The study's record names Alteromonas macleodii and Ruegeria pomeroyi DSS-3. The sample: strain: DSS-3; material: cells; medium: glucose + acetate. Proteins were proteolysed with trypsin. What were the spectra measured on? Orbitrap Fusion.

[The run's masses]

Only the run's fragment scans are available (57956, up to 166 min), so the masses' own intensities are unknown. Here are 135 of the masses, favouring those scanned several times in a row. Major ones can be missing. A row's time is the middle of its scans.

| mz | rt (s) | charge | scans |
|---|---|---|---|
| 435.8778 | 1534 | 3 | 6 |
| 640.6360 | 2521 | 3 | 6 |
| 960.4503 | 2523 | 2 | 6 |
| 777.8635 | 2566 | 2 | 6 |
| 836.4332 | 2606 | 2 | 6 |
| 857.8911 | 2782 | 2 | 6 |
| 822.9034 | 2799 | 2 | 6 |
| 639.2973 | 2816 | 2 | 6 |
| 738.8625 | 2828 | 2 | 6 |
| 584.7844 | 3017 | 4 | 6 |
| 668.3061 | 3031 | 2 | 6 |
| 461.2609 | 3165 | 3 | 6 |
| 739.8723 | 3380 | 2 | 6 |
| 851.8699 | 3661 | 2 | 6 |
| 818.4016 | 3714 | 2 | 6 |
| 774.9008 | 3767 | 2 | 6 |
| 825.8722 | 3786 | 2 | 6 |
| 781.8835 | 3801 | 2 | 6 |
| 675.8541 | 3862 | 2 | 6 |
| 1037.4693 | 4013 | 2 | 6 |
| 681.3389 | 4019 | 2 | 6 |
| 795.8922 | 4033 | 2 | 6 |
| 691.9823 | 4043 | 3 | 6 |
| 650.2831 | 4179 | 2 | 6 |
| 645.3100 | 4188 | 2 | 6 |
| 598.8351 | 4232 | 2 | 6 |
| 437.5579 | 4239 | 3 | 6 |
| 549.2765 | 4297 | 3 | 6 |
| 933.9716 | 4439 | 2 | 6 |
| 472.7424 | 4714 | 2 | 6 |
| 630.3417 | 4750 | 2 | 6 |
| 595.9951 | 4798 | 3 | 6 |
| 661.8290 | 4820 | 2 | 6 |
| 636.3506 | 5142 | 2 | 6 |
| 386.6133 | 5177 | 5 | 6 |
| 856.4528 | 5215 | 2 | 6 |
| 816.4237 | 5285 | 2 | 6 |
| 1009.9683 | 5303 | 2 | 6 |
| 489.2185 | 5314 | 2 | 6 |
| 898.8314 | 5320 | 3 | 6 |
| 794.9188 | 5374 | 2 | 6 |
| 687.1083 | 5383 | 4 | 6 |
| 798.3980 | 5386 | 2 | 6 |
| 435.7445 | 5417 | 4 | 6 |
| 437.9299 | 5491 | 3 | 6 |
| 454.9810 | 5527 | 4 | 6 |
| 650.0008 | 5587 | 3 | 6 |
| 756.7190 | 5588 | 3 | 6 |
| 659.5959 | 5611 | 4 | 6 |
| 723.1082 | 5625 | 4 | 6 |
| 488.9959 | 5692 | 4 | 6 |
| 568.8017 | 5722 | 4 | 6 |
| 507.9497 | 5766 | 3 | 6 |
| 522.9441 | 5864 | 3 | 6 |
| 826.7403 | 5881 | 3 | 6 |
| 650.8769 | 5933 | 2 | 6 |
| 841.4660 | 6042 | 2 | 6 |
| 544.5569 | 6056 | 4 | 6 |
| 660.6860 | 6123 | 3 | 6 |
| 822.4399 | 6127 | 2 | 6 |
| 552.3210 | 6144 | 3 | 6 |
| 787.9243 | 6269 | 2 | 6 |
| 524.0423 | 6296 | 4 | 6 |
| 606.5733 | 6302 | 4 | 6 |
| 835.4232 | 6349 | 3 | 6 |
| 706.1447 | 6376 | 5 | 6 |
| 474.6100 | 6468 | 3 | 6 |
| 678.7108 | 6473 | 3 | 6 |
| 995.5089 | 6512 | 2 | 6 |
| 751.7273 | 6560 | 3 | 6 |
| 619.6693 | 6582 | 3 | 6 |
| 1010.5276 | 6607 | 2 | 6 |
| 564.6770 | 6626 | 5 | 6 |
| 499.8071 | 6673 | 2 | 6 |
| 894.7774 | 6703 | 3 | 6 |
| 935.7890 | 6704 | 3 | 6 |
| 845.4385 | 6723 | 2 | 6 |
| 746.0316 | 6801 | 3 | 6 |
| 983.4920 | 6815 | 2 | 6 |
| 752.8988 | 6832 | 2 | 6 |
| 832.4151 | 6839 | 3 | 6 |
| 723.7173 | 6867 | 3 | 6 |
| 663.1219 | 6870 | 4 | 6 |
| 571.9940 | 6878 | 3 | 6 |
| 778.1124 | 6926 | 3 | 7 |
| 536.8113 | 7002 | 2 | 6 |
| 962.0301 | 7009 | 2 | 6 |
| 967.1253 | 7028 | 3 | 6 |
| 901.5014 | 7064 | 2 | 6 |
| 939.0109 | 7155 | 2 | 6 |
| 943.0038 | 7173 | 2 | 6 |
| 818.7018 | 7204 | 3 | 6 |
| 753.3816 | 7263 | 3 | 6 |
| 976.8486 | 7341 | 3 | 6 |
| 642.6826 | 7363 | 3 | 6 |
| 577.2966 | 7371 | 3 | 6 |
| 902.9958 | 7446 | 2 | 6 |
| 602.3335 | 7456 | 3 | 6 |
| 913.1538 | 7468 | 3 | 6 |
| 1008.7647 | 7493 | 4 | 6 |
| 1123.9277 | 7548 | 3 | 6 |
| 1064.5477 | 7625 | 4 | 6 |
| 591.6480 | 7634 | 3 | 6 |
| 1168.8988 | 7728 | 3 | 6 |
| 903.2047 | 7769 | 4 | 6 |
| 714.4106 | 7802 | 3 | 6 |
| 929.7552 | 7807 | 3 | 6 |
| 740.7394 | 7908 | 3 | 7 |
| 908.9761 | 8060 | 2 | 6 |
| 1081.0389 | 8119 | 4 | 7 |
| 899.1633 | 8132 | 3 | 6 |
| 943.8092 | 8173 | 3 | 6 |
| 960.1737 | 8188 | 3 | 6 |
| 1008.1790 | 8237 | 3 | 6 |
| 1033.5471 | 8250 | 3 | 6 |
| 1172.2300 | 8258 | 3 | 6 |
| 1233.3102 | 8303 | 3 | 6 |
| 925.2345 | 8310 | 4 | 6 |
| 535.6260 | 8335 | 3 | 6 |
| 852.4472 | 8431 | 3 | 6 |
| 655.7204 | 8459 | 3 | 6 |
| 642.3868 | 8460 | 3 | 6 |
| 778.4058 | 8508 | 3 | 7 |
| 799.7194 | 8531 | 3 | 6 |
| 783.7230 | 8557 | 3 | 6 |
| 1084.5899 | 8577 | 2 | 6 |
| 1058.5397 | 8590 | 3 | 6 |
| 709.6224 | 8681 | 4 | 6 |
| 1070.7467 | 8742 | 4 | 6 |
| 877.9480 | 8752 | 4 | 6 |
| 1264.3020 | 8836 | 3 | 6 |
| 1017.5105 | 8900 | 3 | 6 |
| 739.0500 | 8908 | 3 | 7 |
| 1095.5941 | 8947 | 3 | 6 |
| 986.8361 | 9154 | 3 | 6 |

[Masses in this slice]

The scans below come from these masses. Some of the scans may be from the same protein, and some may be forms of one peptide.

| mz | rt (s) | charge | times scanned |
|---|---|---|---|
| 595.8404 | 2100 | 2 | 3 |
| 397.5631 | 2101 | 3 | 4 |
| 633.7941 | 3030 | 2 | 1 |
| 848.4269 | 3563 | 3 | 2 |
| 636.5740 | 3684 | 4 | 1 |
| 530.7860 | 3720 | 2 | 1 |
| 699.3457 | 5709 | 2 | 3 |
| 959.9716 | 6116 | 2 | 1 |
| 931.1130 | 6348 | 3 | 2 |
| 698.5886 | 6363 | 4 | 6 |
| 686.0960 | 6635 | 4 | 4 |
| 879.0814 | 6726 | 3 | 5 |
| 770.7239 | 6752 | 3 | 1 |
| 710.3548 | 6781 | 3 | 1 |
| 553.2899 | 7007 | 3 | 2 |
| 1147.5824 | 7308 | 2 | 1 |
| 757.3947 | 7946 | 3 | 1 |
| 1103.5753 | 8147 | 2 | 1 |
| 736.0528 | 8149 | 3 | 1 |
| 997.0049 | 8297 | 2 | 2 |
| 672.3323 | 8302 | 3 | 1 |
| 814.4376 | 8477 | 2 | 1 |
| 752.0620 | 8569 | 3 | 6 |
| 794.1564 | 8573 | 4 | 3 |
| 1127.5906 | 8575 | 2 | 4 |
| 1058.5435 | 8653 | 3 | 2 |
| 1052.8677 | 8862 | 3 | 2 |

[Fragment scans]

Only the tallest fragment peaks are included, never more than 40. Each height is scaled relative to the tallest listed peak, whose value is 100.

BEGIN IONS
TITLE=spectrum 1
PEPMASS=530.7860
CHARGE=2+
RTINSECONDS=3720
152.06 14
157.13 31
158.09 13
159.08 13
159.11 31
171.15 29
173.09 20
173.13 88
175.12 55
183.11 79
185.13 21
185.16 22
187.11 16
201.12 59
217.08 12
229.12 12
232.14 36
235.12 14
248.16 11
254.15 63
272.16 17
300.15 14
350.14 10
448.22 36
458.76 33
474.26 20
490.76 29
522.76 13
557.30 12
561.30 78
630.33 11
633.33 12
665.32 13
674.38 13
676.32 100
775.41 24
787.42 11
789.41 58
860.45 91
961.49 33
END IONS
Explained peaks: y1 +R = 175.12 | y2 +G = 232.14 | y4 +SE = 448.22 | y5 +I = 561.30 | y6 +D = 676.32 | y7 +L = 789.41 | y8 +A = 860.45 | y9 +T = 961.49 | b2 +VT = 201.12 | b3 +A = 272.16 | y1-NH3 = 158.09 | b2-H2O = 183.11 | b3-H2O = 254.15 | a2 = 173.13 | AL-CO internal = 157.13 | TA internal = 173.09 | AL internal = 185.13 | SE internal = 217.08 | LD internal = 229.12 | ALD internal = 300.15
Proposed peptide: VTALDISEGR, probability 0.99
Source protein: Ribosomal RNA small subunit methyltransferase B, putative (SPO3376, Q5LN36)

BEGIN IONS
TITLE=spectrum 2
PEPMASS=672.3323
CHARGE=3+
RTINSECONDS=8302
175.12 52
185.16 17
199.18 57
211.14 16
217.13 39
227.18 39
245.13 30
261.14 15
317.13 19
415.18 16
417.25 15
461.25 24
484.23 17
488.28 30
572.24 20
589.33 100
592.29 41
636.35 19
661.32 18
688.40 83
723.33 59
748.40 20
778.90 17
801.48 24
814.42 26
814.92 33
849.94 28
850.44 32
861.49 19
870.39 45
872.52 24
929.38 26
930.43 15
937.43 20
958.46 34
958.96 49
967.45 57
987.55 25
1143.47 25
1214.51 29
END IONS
Explained peaks: y1 +R = 175.12 | y3 +IE = 417.25 | y4 +A = 488.28 | y5 +T = 589.33 | y6 +V = 688.40 | y7 +L = 801.48 | y8 +A = 872.52 | y9 +D = 987.55 | y14^2 = 778.90 | y15^2 +A = 814.42 | y16^2 +A = 849.94 | y18^2 +GC(+57.02) = 958.46 | b3 +VGC(+57.02) = 317.13 | b9 = 929.38 | b11 +VD = 1143.47 | b12 +A = 1214.51 | y15^2 isotope = 814.92 | y16^2 isotope = 850.44 | y18^2 isotope = 958.96
Proposed peptide: VGC(+57.02)AADVYAVDALVTAIER with a sodium ion in place of a proton (+21.982 Da); the site is not settled, probability 0.90
Source protein: L-malyl-CoA/beta-methylmalyl-CoA lyase (mclA, Q5LMF5)

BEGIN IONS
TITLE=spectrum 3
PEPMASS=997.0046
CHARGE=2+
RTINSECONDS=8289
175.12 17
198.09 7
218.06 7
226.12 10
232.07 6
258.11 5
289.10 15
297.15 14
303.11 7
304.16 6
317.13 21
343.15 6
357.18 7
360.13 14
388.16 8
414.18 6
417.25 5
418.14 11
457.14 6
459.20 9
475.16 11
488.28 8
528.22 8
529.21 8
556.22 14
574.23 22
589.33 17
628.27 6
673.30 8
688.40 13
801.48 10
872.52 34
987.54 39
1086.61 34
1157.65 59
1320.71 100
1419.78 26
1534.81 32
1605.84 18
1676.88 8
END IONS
Compared with scan 2, the neutral mass is about 21.98 Da lighter. The peaks in common include that scan's y1, y3, y4, y5, y6, y7, y8 and y9.
Explained peaks: y1 +R = 175.12 | y2 +E = 304.16 | y3 +I = 417.25 | y4 +A = 488.28 | y5 +T = 589.33 | y6 +V = 688.40 | y7 +L = 801.48 | y8 +A = 872.52 | y9 +D = 987.54 | y10 +V = 1086.61 | y11 +A = 1157.65 | y12 +Y = 1320.71 | y13 +V = 1419.78 | y14 +D = 1534.81 | y15 +A = 1605.84 | y16 +A = 1676.88 | b3 +VGC(+57.02) = 317.13 | b4 +A = 388.16 | b5 +A = 459.20 | b6 +D = 574.23 | b7 +V = 673.30 | b6-H2O = 556.22 | GC(+57.02) internal = 218.06 | C(+57.02)A internal = 232.07 | AAD internal = 258.11 | GC(+57.02)A internal = 289.10 | C(+57.02)AA internal = 303.11 | AADV internal = 357.18 | GC(+57.02)AA internal = 360.13 | C(+57.02)AAD internal = 418.14
Proposed peptide: VGC(+57.02)AADVYAVDALVTAIER, probability 0.99
Source protein: L-malyl-CoA/beta-methylmalyl-CoA lyase (mclA, Q5LMF5)

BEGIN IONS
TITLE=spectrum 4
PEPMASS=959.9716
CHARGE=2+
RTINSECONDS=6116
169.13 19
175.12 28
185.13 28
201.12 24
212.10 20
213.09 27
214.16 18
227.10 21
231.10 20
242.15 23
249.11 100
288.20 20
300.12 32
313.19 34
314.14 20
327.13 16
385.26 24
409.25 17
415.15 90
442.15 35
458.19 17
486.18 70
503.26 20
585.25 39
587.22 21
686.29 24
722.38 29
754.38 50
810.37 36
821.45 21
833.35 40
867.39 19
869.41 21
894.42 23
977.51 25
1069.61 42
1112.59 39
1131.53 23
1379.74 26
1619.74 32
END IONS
Explained peaks: y2 +TE = 249.11 | y8 = 833.35 | b2 +QI = 242.15 | b3 +A = 313.19 | y2-H2O = 231.10 | b4-NH3 = 409.25 | b7-NH3 = 722.38 | b8-NH3 = 821.45 | a2 = 214.16 | PSD internal = 300.12 | PSDD internal = 415.15 | PSDDA internal = 486.18 | PSDDAV internal = 585.25
Proposed peptide: QIALANQVFTPSDDAVTE, probability 0.60; or something unlisted, probability 0.40
Source protein: L-malyl-CoA/beta-methylmalyl-CoA lyase (mclA, Q5LMF5), if the peptide is right

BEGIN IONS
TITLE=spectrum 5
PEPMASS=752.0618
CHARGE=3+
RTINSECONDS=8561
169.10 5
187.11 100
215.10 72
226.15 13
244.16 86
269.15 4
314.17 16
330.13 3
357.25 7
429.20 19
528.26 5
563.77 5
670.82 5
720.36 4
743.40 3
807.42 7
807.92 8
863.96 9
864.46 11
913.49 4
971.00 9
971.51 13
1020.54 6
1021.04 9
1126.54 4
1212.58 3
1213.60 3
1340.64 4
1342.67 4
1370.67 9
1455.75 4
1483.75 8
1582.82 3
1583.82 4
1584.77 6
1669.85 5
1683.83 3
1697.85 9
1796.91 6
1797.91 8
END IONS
Explained peaks: y2 +PK = 244.16 | y3 +I = 357.25 | y14^2 = 807.42 | y15^2 +L = 863.96 | y16^2 +V = 913.49 | y17^2 +D = 971.00 | y18^2 +V = 1020.54 | b2 +DV = 215.10 | b3 +V = 314.17 | b4 +D = 429.20 | b5 +V = 528.26 | y2-H2O = 226.15 | a2 = 187.11 | y14^2 isotope = 807.92 | y15^2 isotope = 864.46 | y17^2 isotope = 971.51 | y18^2 isotope = 1021.04
Proposed peptide: DVVDVLEQAGDRLDQIMIPK, probability 0.90
Source protein: L-malyl-CoA/beta-methylmalyl-CoA lyase (mclA, Q5LMF5)

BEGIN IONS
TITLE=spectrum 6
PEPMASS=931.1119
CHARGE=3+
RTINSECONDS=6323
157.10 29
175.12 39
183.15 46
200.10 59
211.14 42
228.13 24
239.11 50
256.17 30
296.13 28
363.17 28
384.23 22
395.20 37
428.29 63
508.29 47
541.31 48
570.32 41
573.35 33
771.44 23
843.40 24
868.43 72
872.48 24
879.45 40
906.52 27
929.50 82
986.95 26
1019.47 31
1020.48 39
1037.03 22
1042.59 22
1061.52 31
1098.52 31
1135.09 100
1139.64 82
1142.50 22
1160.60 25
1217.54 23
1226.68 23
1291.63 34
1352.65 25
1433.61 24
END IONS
Explained peaks: y1 +R = 175.12 | y5 = 573.35 | y8 +GYI = 906.52 | y12 = 1352.65 | y18^2 = 986.95 | b2 +TH = 239.11 | b3 +G = 296.13 | b4 +V = 395.20 | b5 +L = 508.29 | IAQA internal = 384.23
Proposed peptide: THGVLPVDGPFGDFSDDEGYIAQAKR, probability 0.90
Source protein: L-malyl-CoA/beta-methylmalyl-CoA lyase (mclA, Q5LMF5)
Probably co-isolated: YGVDTVHAWGMSEMSPLGTTNQPLAK/3 at m/z 930.78, with y4 = 428.29 | y7 = 771.44 | b8 = 843.40 | y8 = 872.48 | y9 = 929.50 | y10 = 1042.59 | y11 = 1139.64 | b11 = 1217.54 | y12 = 1226.68 | b13 = 1433.61

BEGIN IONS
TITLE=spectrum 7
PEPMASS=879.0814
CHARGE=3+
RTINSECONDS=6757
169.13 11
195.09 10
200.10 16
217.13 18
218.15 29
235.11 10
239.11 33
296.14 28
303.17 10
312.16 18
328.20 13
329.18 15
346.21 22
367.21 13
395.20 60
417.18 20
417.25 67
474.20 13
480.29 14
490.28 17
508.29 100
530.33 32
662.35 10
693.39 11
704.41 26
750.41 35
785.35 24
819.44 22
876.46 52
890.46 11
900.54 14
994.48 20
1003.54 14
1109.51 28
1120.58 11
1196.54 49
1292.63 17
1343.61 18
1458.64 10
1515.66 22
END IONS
Relative to scan 6, the neutral mass is about 156.09 Da lighter. Recurring here: that scan's b2, b3, b4 and b5. Moved by the same mass: that scan's y5 to 417.25 (y4 here), y8 to 750.41 (y7 here), y12 to 1196.54 (y11 here).
Explained peaks: y2 +AK = 218.15 | y3 +Q = 346.21 | y4 +A = 417.25 | y5 +I = 530.33 | y6 +Y = 693.39 | y7 +G = 750.41 | y9 +DE = 994.48 | y10 +D = 1109.51 | y11 +S = 1196.54 | y12 +F = 1343.61 | y13 +D = 1458.64 | y14 +G = 1515.66 | b2 +TH = 239.11 | b3 +G = 296.14 | b4 +V = 395.20 | b5 +L = 508.29 | b6^2 +P = 303.17 | b7 +V = 704.41 | b8 +D = 819.44 | b9 +G = 876.46 | b11 +PF = 1120.58 | b13 +GD = 1292.63 | y3-H2O = 328.20 | y3-NH3 = 329.18 | b5-H2O = 490.28 | a4 = 367.21 | a5 = 480.29 | HG internal = 195.09 | AQ internal = 200.10 | FS internal = 235.11 | PVD internal = 312.16 | DGPF internal = 417.18
Proposed peptide: THGVLPVDGPFGDFSDDEGYIAQAK, probability 0.99
Source protein: L-malyl-CoA/beta-methylmalyl-CoA lyase (mclA, Q5LMF5)

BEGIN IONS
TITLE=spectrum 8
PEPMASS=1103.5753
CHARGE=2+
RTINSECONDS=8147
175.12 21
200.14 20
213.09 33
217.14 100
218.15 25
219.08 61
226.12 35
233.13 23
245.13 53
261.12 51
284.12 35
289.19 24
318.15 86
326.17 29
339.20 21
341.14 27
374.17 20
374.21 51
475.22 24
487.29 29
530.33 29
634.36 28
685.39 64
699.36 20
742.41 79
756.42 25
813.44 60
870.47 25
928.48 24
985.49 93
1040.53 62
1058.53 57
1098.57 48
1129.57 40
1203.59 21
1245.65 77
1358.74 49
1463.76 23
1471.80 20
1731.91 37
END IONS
Explained peaks: y2 +AK = 218.15 | y3 +A = 289.19 | y5 +QL = 530.33 | y7 +PD = 742.41 | y8 +A = 813.44 | y9 +D = 928.48 | y10 +G = 985.49 | y11 +L = 1098.57 | y12 +F = 1245.65 | y13 +L = 1358.74 | y14 +L = 1471.80 | y16 +PY = 1731.91 | b2 +MI = 245.13 | b3 +E = 374.17 | b4 +T = 475.22 | y2-H2O = 200.14 | a2 = 217.14 | PD internal = 213.09 | PY-CO internal = 233.13 | PY internal = 261.12 | DAP internal = 284.12 | PDQ internal = 341.14 | PYLL internal = 487.29
Proposed peptide: MIETPYLLFLGDAPDQLAAK, probability 0.99
Source protein: EBNA-1 nuclear protein (SPO3607, Q5LMF6)
Probably co-isolated: SMVLPDIFIDQSSPADMYAVAGMNAPQIEAK/3 at m/z 1103.86, with b2 = 219.08 | b3 = 318.15 | y6 = 685.39 | y8 = 870.47 | y10 = 1058.53 | y11 = 1129.57

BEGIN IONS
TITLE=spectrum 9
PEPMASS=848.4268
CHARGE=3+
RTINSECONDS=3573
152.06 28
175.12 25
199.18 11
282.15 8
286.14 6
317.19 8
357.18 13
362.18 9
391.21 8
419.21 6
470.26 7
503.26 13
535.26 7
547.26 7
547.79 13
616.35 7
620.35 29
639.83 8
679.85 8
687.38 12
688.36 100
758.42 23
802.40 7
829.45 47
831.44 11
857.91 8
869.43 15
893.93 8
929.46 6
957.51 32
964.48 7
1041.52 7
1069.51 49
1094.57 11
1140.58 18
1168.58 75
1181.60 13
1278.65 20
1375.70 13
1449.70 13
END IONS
Explained peaks: y1 +R = 175.12 | y3 +AA = 317.19 | y5 +GE = 503.26 | y6 +I = 616.35 | y7 +A = 687.38 | y8 +A = 758.42 | y9 +A = 829.45 | y10 +Q = 957.51 | y11 +H = 1094.57 | y11^2 = 547.79 | y12 +S = 1181.60 | y13 +P = 1278.65 | y13^2 = 639.83 | y14 +P = 1375.70 | y14^2 = 688.36 | y16^2 +EV = 802.40 | b7 = 869.43 | b9 +AE = 1069.51 | b9^2 = 535.26 | b10 +V = 1168.58 | b13 +PPS = 1449.70 | b15^2 +HQ = 857.91 | b18^2 +AAA = 964.48 | y10-H2O^2 = 470.26 | y14-NH3^2 = 679.85 | b22-H2O^2 = 1140.58 | a2 = 199.18 | a9 = 1041.52 | PPS internal = 282.15 | PPSH internal = 419.21 | PPSHQ internal = 547.26
Proposed peptide: IIC(+57.02)NRPDAEVPPSHQAAAIGEAAR, probability 0.99
Source protein: Beta-lactamase hydrolase-like protein phosphatase-like domain-containing protein (SPO1027, Q5LUM6)

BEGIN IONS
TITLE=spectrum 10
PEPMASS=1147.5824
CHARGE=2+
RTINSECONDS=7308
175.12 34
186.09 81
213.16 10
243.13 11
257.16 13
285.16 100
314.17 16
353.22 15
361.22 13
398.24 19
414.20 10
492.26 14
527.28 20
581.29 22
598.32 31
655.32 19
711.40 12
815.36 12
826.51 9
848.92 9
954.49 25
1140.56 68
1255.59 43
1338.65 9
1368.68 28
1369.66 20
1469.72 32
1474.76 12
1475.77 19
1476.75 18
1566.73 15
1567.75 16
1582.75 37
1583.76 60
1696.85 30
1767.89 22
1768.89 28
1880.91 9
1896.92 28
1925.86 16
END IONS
Explained peaks: y1 +R = 175.12 | y3 +SV = 361.22 | y4 +M = 492.26 | y5 +Y = 655.32 | y8 +GNK = 954.49 | y9 +W = 1140.56 | y10 +D = 1255.59 | y11 +I = 1368.68 | y12 +T = 1469.72 | y13 +N = 1583.76 | y14 +L = 1696.85 | y14^2 = 848.92 | y15 +A = 1767.89 | y16 +E = 1896.92 | b2 +AN = 186.09 | b3 +V = 285.16 | b4 +I = 398.24 | b5 +E = 527.28 | b6 +A = 598.32 | b7 +L = 711.40 | y13-NH3 = 1566.73 | b6-NH3 = 581.29 | a3 = 257.16 | VI internal = 213.16 | IE internal = 243.13 | IEA internal = 314.17 | y15 isotope = 1768.89
Proposed peptide: ANVIEALNTIDWGNKYMSVR, probability 0.99
Source protein: L-malyl-CoA/beta-methylmalyl-CoA lyase (mclA, Q5LMF5)

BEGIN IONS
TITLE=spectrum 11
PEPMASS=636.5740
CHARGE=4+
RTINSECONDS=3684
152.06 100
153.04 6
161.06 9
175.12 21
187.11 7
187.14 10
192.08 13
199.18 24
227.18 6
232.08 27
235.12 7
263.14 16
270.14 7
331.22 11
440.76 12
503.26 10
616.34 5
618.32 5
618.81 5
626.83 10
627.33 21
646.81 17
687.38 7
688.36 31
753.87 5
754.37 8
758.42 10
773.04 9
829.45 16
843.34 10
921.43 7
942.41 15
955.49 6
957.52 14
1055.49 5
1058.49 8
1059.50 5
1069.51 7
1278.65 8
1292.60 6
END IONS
Same neutral mass as scan 9, in a different charge state, but 2 min later. Recurring here: that scan's y5, y6, y7, y8, y9, y10, y13 and y14^2.
Explained peaks: y1 +R = 175.12 | y5 = 503.26 | y6 +I = 616.34 | y7 +A = 687.38 | y8 +A = 758.42 | y9 +A = 829.45 | y10 +Q = 957.52 | y13 +PSH = 1278.65 | y14^2 +P = 688.36 | y22^3 = 773.04 | b2 +II = 227.18 | b9 = 1069.51 | a2 = 199.18
Proposed peptide: IIC(+57.02)NRPDAEVPPSHQAAAIGEAAR, probability 0.90
Source protein: Beta-lactamase hydrolase-like protein phosphatase-like domain-containing protein (SPO1027, Q5LUM6)

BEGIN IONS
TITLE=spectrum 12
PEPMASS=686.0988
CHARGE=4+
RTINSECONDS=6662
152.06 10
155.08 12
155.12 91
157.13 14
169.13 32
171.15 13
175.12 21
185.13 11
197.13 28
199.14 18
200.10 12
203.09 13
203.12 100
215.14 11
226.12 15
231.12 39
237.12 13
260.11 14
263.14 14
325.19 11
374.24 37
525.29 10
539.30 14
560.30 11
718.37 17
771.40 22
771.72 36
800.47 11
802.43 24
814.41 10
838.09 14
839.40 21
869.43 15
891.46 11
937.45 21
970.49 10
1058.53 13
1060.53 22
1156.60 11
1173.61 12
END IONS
Explained peaks: y4 = 374.24 | y6 +AD = 560.30 | y8 +EL = 802.43 | y10^2 +FK = 539.30 | y17^2 = 937.45 | y19^2 +IE = 1058.53 | y21^2 +PV = 1156.60 | y21^3 = 771.40 | b2 +VM = 231.12 | a2 = 203.12 | AGA internal = 200.10 | GAP internal = 226.12 | MAG internal = 260.11 | GAPV internal = 325.19 | y21^3 isotope = 771.72
Proposed peptide: VMAGAPVIEHGMVEQDFKELADAGVK, probability 0.90
Source protein: Amidohydrolase domain protein (SPO0819, Q5LV83)

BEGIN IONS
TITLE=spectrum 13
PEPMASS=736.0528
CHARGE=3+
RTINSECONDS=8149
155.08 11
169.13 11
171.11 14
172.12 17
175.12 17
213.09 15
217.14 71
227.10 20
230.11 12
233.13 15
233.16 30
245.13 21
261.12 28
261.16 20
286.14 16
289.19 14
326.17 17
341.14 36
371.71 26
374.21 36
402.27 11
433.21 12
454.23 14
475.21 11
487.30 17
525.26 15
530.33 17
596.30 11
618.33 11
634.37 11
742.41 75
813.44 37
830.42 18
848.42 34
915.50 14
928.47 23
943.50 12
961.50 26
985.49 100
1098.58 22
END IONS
The same neutral mass as scan 8, in a different charge state and at about the same time. The peaks in common include that scan's b2, y3, y5, y7, y8, y9, y10 and y11.
Explained peaks: y3 +AAK = 289.19 | y4 +L = 402.27 | y5 +Q = 530.33 | y7 +PD = 742.41 | y7^2 = 371.71 | y8 +A = 813.44 | y9 +D = 928.47 | y10 +G = 985.49 | y11 +L = 1098.58 | b2 +MI = 245.13 | b7 = 848.42 | b8 +L = 961.50 | b7-H2O = 830.42 | b8-H2O = 943.50 | a2 = 217.14 | LG internal = 171.11 | PD internal = 213.09 | PY-CO internal = 233.13 | LF-CO internal = 233.16 | PY internal = 261.12 | LF internal = 261.16 | LGD internal = 286.14 | PDQ internal = 341.14 | PYL internal = 374.21 | FLGD internal = 433.21 | PDQL internal = 454.23 | PDQLA internal = 525.26 | PDQLAA internal = 596.30
Proposed peptide: MIETPYLLFLGDAPDQLAAK, probability 0.99
Source protein: EBNA-1 nuclear protein (SPO3607, Q5LMF6)

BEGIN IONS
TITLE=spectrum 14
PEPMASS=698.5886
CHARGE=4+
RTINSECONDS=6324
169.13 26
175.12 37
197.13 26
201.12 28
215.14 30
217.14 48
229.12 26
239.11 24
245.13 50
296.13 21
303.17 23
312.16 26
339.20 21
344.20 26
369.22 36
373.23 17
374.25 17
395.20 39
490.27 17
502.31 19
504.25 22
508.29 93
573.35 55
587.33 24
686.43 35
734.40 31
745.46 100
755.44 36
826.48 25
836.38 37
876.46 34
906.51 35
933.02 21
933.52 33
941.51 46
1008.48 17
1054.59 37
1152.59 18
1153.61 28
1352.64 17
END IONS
The same neutral mass as scan 6, in a different charge state and at about the same time. Shared peaks include scan 6's b2, b3, b4, b5, y1, y5, y8 and y12.
Explained peaks: y1 +R = 175.12 | y3 +AK = 374.25 | y4 +Q = 502.31 | y5 +A = 573.35 | y6 +I = 686.43 | y8 +GY = 906.51 | y12 = 1352.64 | y15^2 +GDF = 836.38 | b2 +TH = 239.11 | b3 +G = 296.13 | b4 +V = 395.20 | b5 +L = 508.29 | b6^2 +P = 303.17 | b9 +VDG = 876.46 | b6-H2O = 587.33 | PVD internal = 312.16
Proposed peptide: THGVLPVDGPFGDFSDDEGYIAQAKR, probability 0.99
Source protein: L-malyl-CoA/beta-methylmalyl-CoA lyase (mclA, Q5LMF5)

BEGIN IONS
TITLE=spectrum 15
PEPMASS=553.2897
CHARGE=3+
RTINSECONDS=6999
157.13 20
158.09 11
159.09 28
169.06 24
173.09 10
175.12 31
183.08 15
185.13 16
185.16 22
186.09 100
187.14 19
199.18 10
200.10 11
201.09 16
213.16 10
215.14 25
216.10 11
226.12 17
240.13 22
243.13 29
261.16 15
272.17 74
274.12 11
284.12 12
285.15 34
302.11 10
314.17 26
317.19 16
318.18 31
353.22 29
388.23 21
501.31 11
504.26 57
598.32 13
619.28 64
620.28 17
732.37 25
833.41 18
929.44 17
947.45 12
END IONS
Compared with scan 10, this peptide measures about 636.30 Da lighter. Recurring here: that scan's b2, b3 and b6. Moved by the same mass: scan 10's y8 to 318.18 (y3 here), y9 to 504.26 (y4 here), y10 to 619.28 (y5 here), y11 to 732.37 (y6 here), y12 to 833.41 (y7 here).
Explained peaks: y2 +NK = 261.16 | y3 +G = 318.18 | y4 +W = 504.26 | y5 +D = 619.28 | y6 +I = 732.37 | y7 +T = 833.41 | y8 +N = 947.45 | b2 +AN = 186.09 | b3 +V = 285.15 | b6 +IEA = 598.32 | y8-H2O = 929.44 | b2-NH3 = 169.06 | a2 = 158.09 | AL-CO internal = 157.13 | EA-CO internal = 173.09 | EA-H2O internal = 183.08 | AL internal = 185.13 | VI-CO internal = 185.16 | TI-CO internal = 187.14 | EA internal = 201.09 | VI internal = 213.16 | TI internal = 215.14 | NT internal = 216.10 | IE internal = 243.13 | DW-CO internal = 274.12 | DW internal = 302.11 | IEA internal = 314.17 | imm(W) = 159.09
Proposed peptide: ANVIEALNTIDWGNK, probability 0.99
Source protein: L-malyl-CoA/beta-methylmalyl-CoA lyase (mclA, Q5LMF5)

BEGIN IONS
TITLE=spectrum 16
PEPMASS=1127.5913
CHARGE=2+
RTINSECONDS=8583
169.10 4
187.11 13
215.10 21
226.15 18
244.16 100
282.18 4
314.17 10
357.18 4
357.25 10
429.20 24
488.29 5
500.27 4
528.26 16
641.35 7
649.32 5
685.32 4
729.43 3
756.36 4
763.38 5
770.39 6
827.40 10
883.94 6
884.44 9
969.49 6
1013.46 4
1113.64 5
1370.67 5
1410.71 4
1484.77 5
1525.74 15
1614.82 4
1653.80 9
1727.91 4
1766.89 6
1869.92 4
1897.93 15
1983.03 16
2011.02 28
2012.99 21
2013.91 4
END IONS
Same neutral mass as scan 5, in a different charge state and at about the same time. Shared peaks include that scan's b2, b3, b4, b5, y2 and y3.
Explained peaks: y2 +PK = 244.16 | y3 +I = 357.25 | y4 +M = 488.29 | y6 +QI = 729.43 | y9 +RLD = 1113.64 | b2 +DV = 215.10 | b3 +V = 314.17 | b4 +D = 429.20 | b5 +V = 528.26 | b6 +L = 641.35 | b7 +E = 770.39 | b9 +QA = 969.49 | b12^2 +GDR = 649.32 | b13 +L = 1410.71 | b14 +D = 1525.74 | b14^2 = 763.38 | b15 +Q = 1653.80 | b15^2 = 827.40 | b16 +I = 1766.89 | b16^2 = 883.94 | b17 +M = 1897.93 | b18 +I = 2011.02 | y2-H2O = 226.15 | a2 = 187.11 | a5 = 500.27 | a17 = 1869.92 | LDQ internal = 357.18 | b16^2 isotope = 884.44
Proposed peptide: DVVDVLEQAGDRLDQIMIPK, probability 0.99
Source protein: L-malyl-CoA/beta-methylmalyl-CoA lyase (mclA, Q5LMF5)

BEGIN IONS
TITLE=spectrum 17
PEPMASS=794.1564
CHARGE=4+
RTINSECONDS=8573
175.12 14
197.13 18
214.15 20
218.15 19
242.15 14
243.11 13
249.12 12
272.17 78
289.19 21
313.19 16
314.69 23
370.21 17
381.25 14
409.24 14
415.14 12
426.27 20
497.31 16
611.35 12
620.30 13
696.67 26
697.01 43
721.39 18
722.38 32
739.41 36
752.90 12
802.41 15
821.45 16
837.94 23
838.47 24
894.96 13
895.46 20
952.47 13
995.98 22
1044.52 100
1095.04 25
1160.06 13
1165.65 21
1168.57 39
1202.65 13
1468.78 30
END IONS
Explained peaks: y2 +AK = 218.15 | y3 +A = 289.19 | y6 +AME = 620.30 | y11 = 1202.65 | y17^2 = 894.96 | y18^2 +D = 952.47 | y19^2 +S = 995.98 | y20^2 +P = 1044.52 | y20^3 = 696.67 | y21^2 +T = 1095.04 | y22^2 +F = 1168.57 | b2 +QI = 242.15 | b3 +A = 313.19 | b4 +L = 426.27 | b5 +A = 497.31 | b6 +N = 611.35 | b7 +Q = 739.41 | b8 +V = 838.47 | y22-NH3^2 = 1160.06 | b4-NH3 = 409.24 | b7-H2O = 721.39 | b7-NH3 = 722.38 | b8-NH3 = 821.45 | a2 = 214.15 | NQ internal = 243.11 | FT internal = 249.12 | ALAN internal = 370.21 | PSDD internal = 415.14 | y20^3 isotope = 697.01 | y17^2 isotope = 895.46
Proposed peptide: QIALANQVFTPSDDAVTEAREILAAMEAAK, probability 0.99
Source protein: L-malyl-CoA/beta-methylmalyl-CoA lyase (mclA, Q5LMF5)

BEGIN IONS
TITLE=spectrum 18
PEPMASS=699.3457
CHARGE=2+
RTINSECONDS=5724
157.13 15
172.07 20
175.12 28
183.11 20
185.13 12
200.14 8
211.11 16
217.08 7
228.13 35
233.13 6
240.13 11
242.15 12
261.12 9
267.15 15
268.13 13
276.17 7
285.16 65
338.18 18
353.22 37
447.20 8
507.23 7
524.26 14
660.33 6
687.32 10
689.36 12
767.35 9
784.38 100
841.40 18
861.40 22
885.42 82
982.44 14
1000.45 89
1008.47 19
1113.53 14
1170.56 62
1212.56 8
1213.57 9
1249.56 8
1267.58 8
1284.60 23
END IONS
Explained peaks: y1 +R = 175.12 | y2 +Y = 338.18 | y3 +W = 524.26 | y4 +Y = 687.32 | y5 +P = 784.38 | y6 +T = 885.42 | y7 +D = 1000.45 | y8 +L = 1113.53 | y9 +G = 1170.56 | y10 +N = 1284.60 | b2 +IN = 228.13 | b3 +G = 285.16 | y3-NH3 = 507.23 | y5-NH3 = 767.35 | y7-H2O = 982.44 | y10-NH3 = 1267.58 | b2-NH3 = 211.11 | b3-H2O = 267.15 | b3-NH3 = 268.13 | a2 = 200.14 | NG internal = 172.07 | DT internal = 217.08 | PY-CO internal = 233.13 | PY internal = 261.12 | PYW internal = 447.20
Proposed peptide: INGLDTPYWYR, probability 0.99
Source protein: L-malyl-CoA/beta-methylmalyl-CoA lyase (mclA, Q5LMF5)

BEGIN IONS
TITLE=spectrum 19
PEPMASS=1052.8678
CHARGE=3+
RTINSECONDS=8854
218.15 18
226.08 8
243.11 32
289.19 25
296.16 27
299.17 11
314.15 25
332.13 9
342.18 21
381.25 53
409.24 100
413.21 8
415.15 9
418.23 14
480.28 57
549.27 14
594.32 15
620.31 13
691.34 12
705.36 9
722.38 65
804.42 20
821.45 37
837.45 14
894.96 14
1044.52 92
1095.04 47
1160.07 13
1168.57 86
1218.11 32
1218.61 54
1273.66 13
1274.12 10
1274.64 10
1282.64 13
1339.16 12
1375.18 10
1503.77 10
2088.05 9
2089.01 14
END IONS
Compared with scan 17, this peptide measures about 17.01 Da lighter. The peaks in common include scan 17's y2, y3, y6, y17^2, y20^2, y21^2 and y22^2. Shifted by that mass: that scan's b6 to 594.32, b7 to 722.38, b8 to 821.45.
Explained peaks: y2 +AK = 218.15 | y3 +A = 289.19 | y4 +E = 418.23 | y5 +M = 549.27 | y6 +A = 620.31 | y7 +A = 691.34 | y8 +L = 804.42 | y14 = 1503.77 | y16^2 +AV = 837.45 | y17^2 +D = 894.96 | y20^2 +PSD = 1044.52 | y21^2 +T = 1095.04 | y22^2 +F = 1168.57 | y23^2 +V = 1218.11 | y25^2 +NQ = 1339.16 | b3 +(-17.03)-QIA = 296.16 | b4 +L = 409.24 | b5 +A = 480.28 | b6 +N = 594.32 | b7 +Q = 722.38 | b8 +V = 821.45 | b7-NH3 = 705.36 | a4 = 381.25 | NQ internal = 243.11 | LAN internal = 299.17 | ANQ internal = 314.15 | AME internal = 332.13 | NQV internal = 342.18 | ANQV internal = 413.21 | PSDD internal = 415.15 | y23^2 isotope = 1218.61
Proposed peptide: (-17.03)-QIALANQVFTPSDDAVTEAREILAAMEAAK, probability 0.99
Source protein: L-malyl-CoA/beta-methylmalyl-CoA lyase (mclA, Q5LMF5)

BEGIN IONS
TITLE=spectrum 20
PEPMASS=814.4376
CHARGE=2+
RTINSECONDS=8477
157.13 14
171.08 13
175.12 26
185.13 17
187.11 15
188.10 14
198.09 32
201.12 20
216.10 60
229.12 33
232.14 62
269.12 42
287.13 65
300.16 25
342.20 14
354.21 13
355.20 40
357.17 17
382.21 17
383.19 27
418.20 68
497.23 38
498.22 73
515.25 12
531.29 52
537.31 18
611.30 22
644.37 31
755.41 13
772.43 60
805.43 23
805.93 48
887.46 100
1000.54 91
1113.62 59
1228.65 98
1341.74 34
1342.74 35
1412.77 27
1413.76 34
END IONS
Explained peaks: y1 +R = 175.12 | y2 +G = 232.14 | y4 +GE = 418.20 | y5 +L = 531.29 | y6 +I = 644.37 | y7 +Q = 772.43 | y8 +D = 887.46 | y9 +L = 1000.54 | y10 +L = 1113.62 | y11 +D = 1228.65 | y12 +I = 1341.74 | y13 +A = 1412.77 | b2 +QS = 216.10 | b3 +A = 287.13 | b5 +ID = 515.25 | y7-NH3 = 755.41 | b2-H2O = 198.09 | b3-H2O = 269.12 | b4-H2O = 382.21 | b4-NH3 = 383.19 | b5-H2O = 497.23 | b5-NH3 = 498.22 | b6-NH3 = 611.30 | a2 = 188.10 | precursor-H2O^2 = 805.43 | precursor-NH3^2 = 805.93 | AI-CO internal = 157.13 | AI internal = 185.13 | ID-CO internal = 201.12 | ID internal = 229.12 | AID internal = 300.16 | IDL internal = 342.20 | LDQ internal = 357.17 | y12 isotope = 1342.74 | y13 isotope = 1413.76
Proposed peptide: QSAIDLLDQILGEGR, probability 0.99
Source protein: Ribosomal RNA small subunit methyltransferase B, putative (SPO3376, Q5LN36)

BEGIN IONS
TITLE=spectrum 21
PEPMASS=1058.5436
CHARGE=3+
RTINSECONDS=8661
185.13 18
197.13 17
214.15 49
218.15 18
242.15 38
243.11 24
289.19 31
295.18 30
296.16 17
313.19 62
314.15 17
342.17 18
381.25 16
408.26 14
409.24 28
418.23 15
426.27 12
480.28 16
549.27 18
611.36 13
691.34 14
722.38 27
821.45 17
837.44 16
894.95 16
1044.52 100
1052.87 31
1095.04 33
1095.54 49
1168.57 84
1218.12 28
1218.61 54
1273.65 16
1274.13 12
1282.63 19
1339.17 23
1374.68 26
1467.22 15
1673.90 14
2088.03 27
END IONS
Same neutral mass as scan 17, at another charge. Recurring here: scan 17's b4, b6, y2, y3, y17^2, y20^2, y21^2 and y22^2.
Explained peaks: y2 +AK = 218.15 | y3 +A = 289.19 | y4 +E = 418.23 | y5 +M = 549.27 | y7 +AA = 691.34 | y16 = 1673.90 | y16^2 = 837.44 | y17^2 +D = 894.95 | y20 +PSD = 2088.03 | y20^2 = 1044.52 | y21^2 +T = 1095.04 | y22^2 +F = 1168.57 | y23^2 +V = 1218.12 | y25^2 +NQ = 1339.17 | y26^2 +A = 1374.68 | b2 +QI = 242.15 | b3 +A = 313.19 | b4 +L = 426.27 | b6 +AN = 611.36 | b3-H2O = 295.18 | b3-NH3 = 296.16 | b4-H2O = 408.26 | b4-NH3 = 409.24 | b5-NH3 = 480.28 | b7-NH3 = 722.38 | b8-NH3 = 821.45 | a2 = 214.15 | precursor-NH3^3 = 1052.87 | IA internal = 185.13 | NQ internal = 243.11 | ANQ internal = 314.15 | NQV internal = 342.17 | y21^2 isotope = 1095.54
Proposed peptide: QIALANQVFTPSDDAVTEAREILAAMEAAK, probability 0.99
Source protein: L-malyl-CoA/beta-methylmalyl-CoA lyase (mclA, Q5LMF5)

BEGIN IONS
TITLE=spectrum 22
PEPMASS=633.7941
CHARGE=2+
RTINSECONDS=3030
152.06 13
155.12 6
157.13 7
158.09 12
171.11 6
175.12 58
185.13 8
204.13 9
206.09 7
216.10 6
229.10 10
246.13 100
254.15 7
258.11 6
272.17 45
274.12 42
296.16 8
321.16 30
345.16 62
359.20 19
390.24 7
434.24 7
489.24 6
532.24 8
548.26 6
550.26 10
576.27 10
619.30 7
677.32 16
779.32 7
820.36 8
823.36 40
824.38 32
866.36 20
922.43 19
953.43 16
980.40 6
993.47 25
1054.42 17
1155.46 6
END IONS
Explained peaks: y2 +GK = 204.13 | y5 +C(+57.02)SV = 550.26 | y8 +GTD = 823.36 | y9 +V = 922.43 | y10 +A = 993.47 | b2 +C(+57.02)L = 274.12 | b3 +A = 345.16 | a2 = 246.13 | AV internal = 171.11
Proposed peptide: C(+57.02)LAVGTDC(+57.02)SVGK, probability 0.99
Source protein: EBNA-1 nuclear protein (SPO3607, Q5LMF6)
Probably co-isolated: LAQEFTSGEGAR/2 at m/z 633.31, with y1 = 175.12 | b2 = 185.13 | y5 = 489.24 | y6 = 576.27 | y7 = 677.32 | y9 = 953.43

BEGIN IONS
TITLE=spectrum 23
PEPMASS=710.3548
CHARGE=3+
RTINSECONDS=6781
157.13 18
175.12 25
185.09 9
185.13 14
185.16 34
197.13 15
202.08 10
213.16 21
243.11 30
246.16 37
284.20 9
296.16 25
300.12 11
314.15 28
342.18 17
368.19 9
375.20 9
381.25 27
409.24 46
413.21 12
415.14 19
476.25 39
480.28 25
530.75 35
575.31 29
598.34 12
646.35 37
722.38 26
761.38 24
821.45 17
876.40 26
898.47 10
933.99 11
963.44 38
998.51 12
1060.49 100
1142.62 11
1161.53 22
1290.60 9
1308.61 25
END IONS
Compared with scan 19, this peptide measures about 1027.54 Da lighter. The peaks in common include scan 19's b3, b4, b5, b7 and b8. Moved by the same mass, divided by the ion's charge: that scan's y20^2 to 530.75 (y10^2 here).
Explained peaks: y1 +R = 175.12 | y2 +A = 246.16 | y3 +E = 375.20 | y4 +T = 476.25 | y5 +V = 575.31 | y6 +A = 646.35 | y7 +D = 761.38 | y8 +D = 876.40 | y9 +S = 963.44 | y10 +P = 1060.49 | y10^2 = 530.75 | y11 +T = 1161.53 | y12 +F = 1308.61 | b3 +(-17.03)-QIA = 296.16 | b4 +L = 409.24 | b5 +A = 480.28 | b7 +NQ = 722.38 | b8 +V = 821.45 | y12-H2O = 1290.60 | a2 = 197.13 | a4 = 381.25 | IA-CO internal = 157.13 | PS internal = 185.09 | IA internal = 185.13 | NQ internal = 243.11 | PSD internal = 300.12 | ANQ internal = 314.15 | NQV internal = 342.18 | ANQV internal = 413.21 | PSDD internal = 415.14
Proposed peptide: (-17.03)-QIALANQVFTPSDDAVTEAR, probability 0.99
Source protein: L-malyl-CoA/beta-methylmalyl-CoA lyase (mclA, Q5LMF5)

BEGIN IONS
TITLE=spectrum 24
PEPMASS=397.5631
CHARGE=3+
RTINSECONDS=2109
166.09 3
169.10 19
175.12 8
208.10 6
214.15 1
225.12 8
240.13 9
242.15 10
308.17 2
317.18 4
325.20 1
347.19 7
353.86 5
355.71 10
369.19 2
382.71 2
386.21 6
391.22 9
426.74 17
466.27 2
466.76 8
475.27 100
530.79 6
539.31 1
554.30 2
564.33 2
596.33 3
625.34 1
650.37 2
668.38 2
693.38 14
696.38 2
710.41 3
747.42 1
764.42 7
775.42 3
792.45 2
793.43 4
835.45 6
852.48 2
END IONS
Explained peaks: y1 +R = 175.12 | y3 +PN = 386.21 | y6 +PAR = 710.41 | y6^2 = 355.71 | y7^2 +A = 391.22 | y8 +A = 852.48 | y8^2 = 426.74 | y9^2 +P = 475.27 | y9^3 = 317.18 | b2 +IQ = 242.15 | y3-NH3 = 369.19 | y5-NH3 = 596.33 | y6-NH3 = 693.38 | y6-NH3^2 = 347.19 | y7-NH3 = 764.42 | y7-NH3^2 = 382.71 | y8-NH3 = 835.45 | y9-NH3^2 = 466.76 | y10-NH3^2 = 530.79 | b2-NH3 = 225.12 | a2 = 214.15 | PA internal = 169.10 | PAA internal = 240.13 | PAR internal = 325.20 | PAAPAR internal = 564.33
Proposed peptide: IQPAAPARPNR, probability 0.99
Source protein: L-malyl-CoA/beta-methylmalyl-CoA lyase (mclA, Q5LMF5)

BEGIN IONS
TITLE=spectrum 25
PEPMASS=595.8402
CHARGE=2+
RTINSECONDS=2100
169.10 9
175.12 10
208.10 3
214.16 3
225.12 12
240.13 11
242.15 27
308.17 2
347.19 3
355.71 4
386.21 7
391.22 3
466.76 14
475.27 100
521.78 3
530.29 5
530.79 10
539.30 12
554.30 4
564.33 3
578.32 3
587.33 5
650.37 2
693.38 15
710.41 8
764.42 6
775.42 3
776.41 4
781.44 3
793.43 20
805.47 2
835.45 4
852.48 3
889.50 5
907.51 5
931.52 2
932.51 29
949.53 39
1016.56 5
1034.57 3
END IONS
The same neutral mass as scan 24, in a different charge state and at about the same time. The peaks in common include scan 24's b2, y1, y3, y6, y6^2, y7^2, y8 and y9^2.
Explained peaks: y1 +R = 175.12 | y3 +PN = 386.21 | y6 +PAR = 710.41 | y6^2 = 355.71 | y7 +A = 781.44 | y7^2 = 391.22 | y8 +A = 852.48 | y9 +P = 949.53 | y9^2 = 475.27 | y10^2 +Q = 539.30 | b2 +IQ = 242.15 | b8 = 805.47 | b10 +PN = 1016.56 | y6-NH3 = 693.38 | y6-NH3^2 = 347.19 | y7-NH3 = 764.42 | y8-NH3 = 835.45 | y9-NH3 = 932.51 | y9-NH3^2 = 466.76 | y10-NH3^2 = 530.79 | b2-NH3 = 225.12 | a2 = 214.16 | precursor-NH3^2 = 587.33 | PA internal = 169.10 | PAA internal = 240.13 | PAAPAR internal = 564.33
Proposed peptide: IQPAAPARPNR, probability 0.99
Source protein: L-malyl-CoA/beta-methylmalyl-CoA lyase (mclA, Q5LMF5)

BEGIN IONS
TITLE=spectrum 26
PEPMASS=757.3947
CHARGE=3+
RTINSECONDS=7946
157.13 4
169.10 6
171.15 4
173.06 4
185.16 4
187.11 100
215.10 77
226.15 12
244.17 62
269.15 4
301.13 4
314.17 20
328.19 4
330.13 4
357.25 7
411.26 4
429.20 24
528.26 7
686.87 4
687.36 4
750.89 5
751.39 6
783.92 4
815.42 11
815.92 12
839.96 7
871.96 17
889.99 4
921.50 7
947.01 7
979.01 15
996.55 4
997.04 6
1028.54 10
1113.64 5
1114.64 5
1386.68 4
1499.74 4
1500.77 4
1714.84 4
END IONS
Compared with scan 16, the neutral mass is about 15.99 Da heavier. Recurring here: that scan's b2, b3, b4, b5, y2 and y3.
Explained peaks: y2 +PK = 244.17 | y3 +I = 357.25 | y12^2 = 686.87 | y13 +Q = 1500.77 | y13^2 = 750.89 | y14^2 +E = 815.42 | y15^2 +L = 871.96 | y16^2 +V = 921.50 | y17^2 +D = 979.01 | y18^2 +V = 1028.54 | b2 +DV = 215.10 | b3 +V = 314.17 | b4 +D = 429.20 | b5 +V = 528.26 | y2-H2O = 226.15 | y15-CH4SO^2 = 839.96 | y17-CH4SO^2 = 947.01 | a2 = 187.11 | precursor-H2O^3 = 751.39 | GD internal = 173.06 | DVL internal = 328.19 | y14^2 isotope = 815.92
Proposed peptide: DVVDVLEQAGDRLDQIM(+15.99)IPK, probability 0.90
Source protein: L-malyl-CoA/beta-methylmalyl-CoA lyase (mclA, Q5LMF5)

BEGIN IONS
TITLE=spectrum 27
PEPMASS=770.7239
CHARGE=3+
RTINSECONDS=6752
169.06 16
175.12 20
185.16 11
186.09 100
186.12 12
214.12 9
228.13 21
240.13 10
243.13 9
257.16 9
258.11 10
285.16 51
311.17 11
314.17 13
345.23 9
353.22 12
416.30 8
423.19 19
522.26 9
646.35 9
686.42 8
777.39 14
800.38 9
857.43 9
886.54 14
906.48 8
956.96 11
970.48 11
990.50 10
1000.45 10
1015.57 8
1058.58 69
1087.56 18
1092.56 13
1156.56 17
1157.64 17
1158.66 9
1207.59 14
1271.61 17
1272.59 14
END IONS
Compared with scan 10, the neutral mass is about 16.00 Da heavier. The peaks in common include scan 10's b2, b3 and y1. Shifted by that mass: scan 10's y8 to 970.48, y9 to 1156.56.
Explained peaks: y1 +R = 175.12 | y8 = 970.48 | y9 +W = 1156.56 | y13^2 = 800.38 | y16^2 +EAL = 956.96 | b2 +AN = 186.09 | b3 +V = 285.16 | y8-CH4SO = 906.48 | y9-CH4SO = 1092.56 | y10-CH4SO = 1207.59 | b2-NH3 = 169.06 | a3 = 257.16 | IEA internal = 314.17
Proposed peptide: ANVIEALNTIDWGNKYM(+15.99)SVR, probability 0.90
Source protein: L-malyl-CoA/beta-methylmalyl-CoA lyase (mclA, Q5LMF5)
Probably co-isolated: GVINVGDSIEIVGIR/2 at m/z 770.94, with y3 = 345.23 | y6 = 686.42 | y8 = 886.54 | y10 = 1058.58

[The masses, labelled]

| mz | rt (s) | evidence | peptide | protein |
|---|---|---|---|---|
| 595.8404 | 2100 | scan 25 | IQPAAPARPNR | mclA |
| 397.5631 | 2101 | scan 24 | IQPAAPARPNR | mclA |
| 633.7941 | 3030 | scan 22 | C(+57.02)LAVGTDC(+57.02)SVGK | EBNA-1 nuclear protein (Q5LMF6) |
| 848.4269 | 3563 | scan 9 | IIC(+57.02)NRPDAEVPPSHQAAAIGEAAR | Beta-lactamase hydrolase-like protein phosphatase-like domain-containing protein (Q5LUM6) |
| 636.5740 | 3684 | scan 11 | IIC(+57.02)NRPDAEVPPSHQAAAIGEAAR | Beta-lactamase hydrolase-like protein phosphatase-like domain-containing protein (Q5LUM6) |
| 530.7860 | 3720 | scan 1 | VTALDISEGR | Ribosomal RNA small subunit methyltransferase B, putative (Q5LN36) |
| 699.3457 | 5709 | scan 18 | INGLDTPYWYR | mclA |
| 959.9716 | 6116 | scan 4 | QIALANQVFTPSDDAVTE (uncertain) | mclA, if the peptide is right |
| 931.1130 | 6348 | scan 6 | THGVLPVDGPFGDFSDDEGYIAQAKR | mclA |
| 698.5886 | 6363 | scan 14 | THGVLPVDGPFGDFSDDEGYIAQAKR | mclA |
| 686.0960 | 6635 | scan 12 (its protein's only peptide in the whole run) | VMAGAPVIEHGMVEQDFKELADAGVK | Amidohydrolase domain protein (Q5LV83) (rests on one peptide) |
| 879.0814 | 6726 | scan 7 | THGVLPVDGPFGDFSDDEGYIAQAK | mclA |
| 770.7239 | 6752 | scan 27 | ANVIEALNTIDWGNKYM(+15.99)SVR | mclA |
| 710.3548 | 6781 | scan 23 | (-17.03)-QIALANQVFTPSDDAVTEAR | mclA |
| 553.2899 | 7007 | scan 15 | ANVIEALNTIDWGNK | mclA |
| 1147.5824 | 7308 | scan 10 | ANVIEALNTIDWGNKYMSVR | mclA |
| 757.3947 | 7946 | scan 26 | DVVDVLEQAGDRLDQIM(+15.99)IPK | mclA |
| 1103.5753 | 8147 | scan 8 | MIETPYLLFLGDAPDQLAAK | EBNA-1 nuclear protein (Q5LMF6) |
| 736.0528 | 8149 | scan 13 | MIETPYLLFLGDAPDQLAAK | EBNA-1 nuclear protein (Q5LMF6) |
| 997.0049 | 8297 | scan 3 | VGC(+57.02)AADVYAVDALVTAIER | mclA |
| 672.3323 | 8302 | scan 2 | VGC(+57.02)AADVYAVDALVTAIER plus a sodium ion in place of a proton (+21.982 Da), site not determined | mclA |
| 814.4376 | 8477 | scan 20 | QSAIDLLDQILGEGR | Ribosomal RNA small subunit methyltransferase B, putative (Q5LN36) |
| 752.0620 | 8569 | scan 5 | DVVDVLEQAGDRLDQIMIPK | mclA |
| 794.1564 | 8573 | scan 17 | QIALANQVFTPSDDAVTEAREILAAMEAAK | mclA |
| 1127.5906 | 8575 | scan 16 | DVVDVLEQAGDRLDQIMIPK | mclA |
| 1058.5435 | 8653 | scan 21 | QIALANQVFTPSDDAVTEAREILAAMEAAK | mclA |
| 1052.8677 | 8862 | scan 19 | (-17.03)-QIALANQVFTPSDDAVTEAREILAAMEAAK | mclA |

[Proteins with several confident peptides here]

- Scans 1 and 20: 2 peptides of Ribosomal RNA small subunit methyltransferase B, putative (SPO3376, Q5LN36). These scans cover residues 10-24 and 253-262 of its 423 residues.
- Scans 2, 3, 5, 6, 7, 10, 14, 15, 16, 17, 18, 19, 21, 23, 24, 25, 26 and 27: 10 peptides of L-malyl-CoA/beta-methylmalyl-CoA lyase (mclA, Q5LMF5). These scans cover residues 5-15, 57-126, 214-239 and 255-284 of its 320 residues. Scan 4 may belong here too.
- Scans 8, 13 and 22: 2 peptides of EBNA-1 nuclear protein (SPO3607, Q5LMF6). These scans cover residues 1-20 and 141-152 of its 333 residues.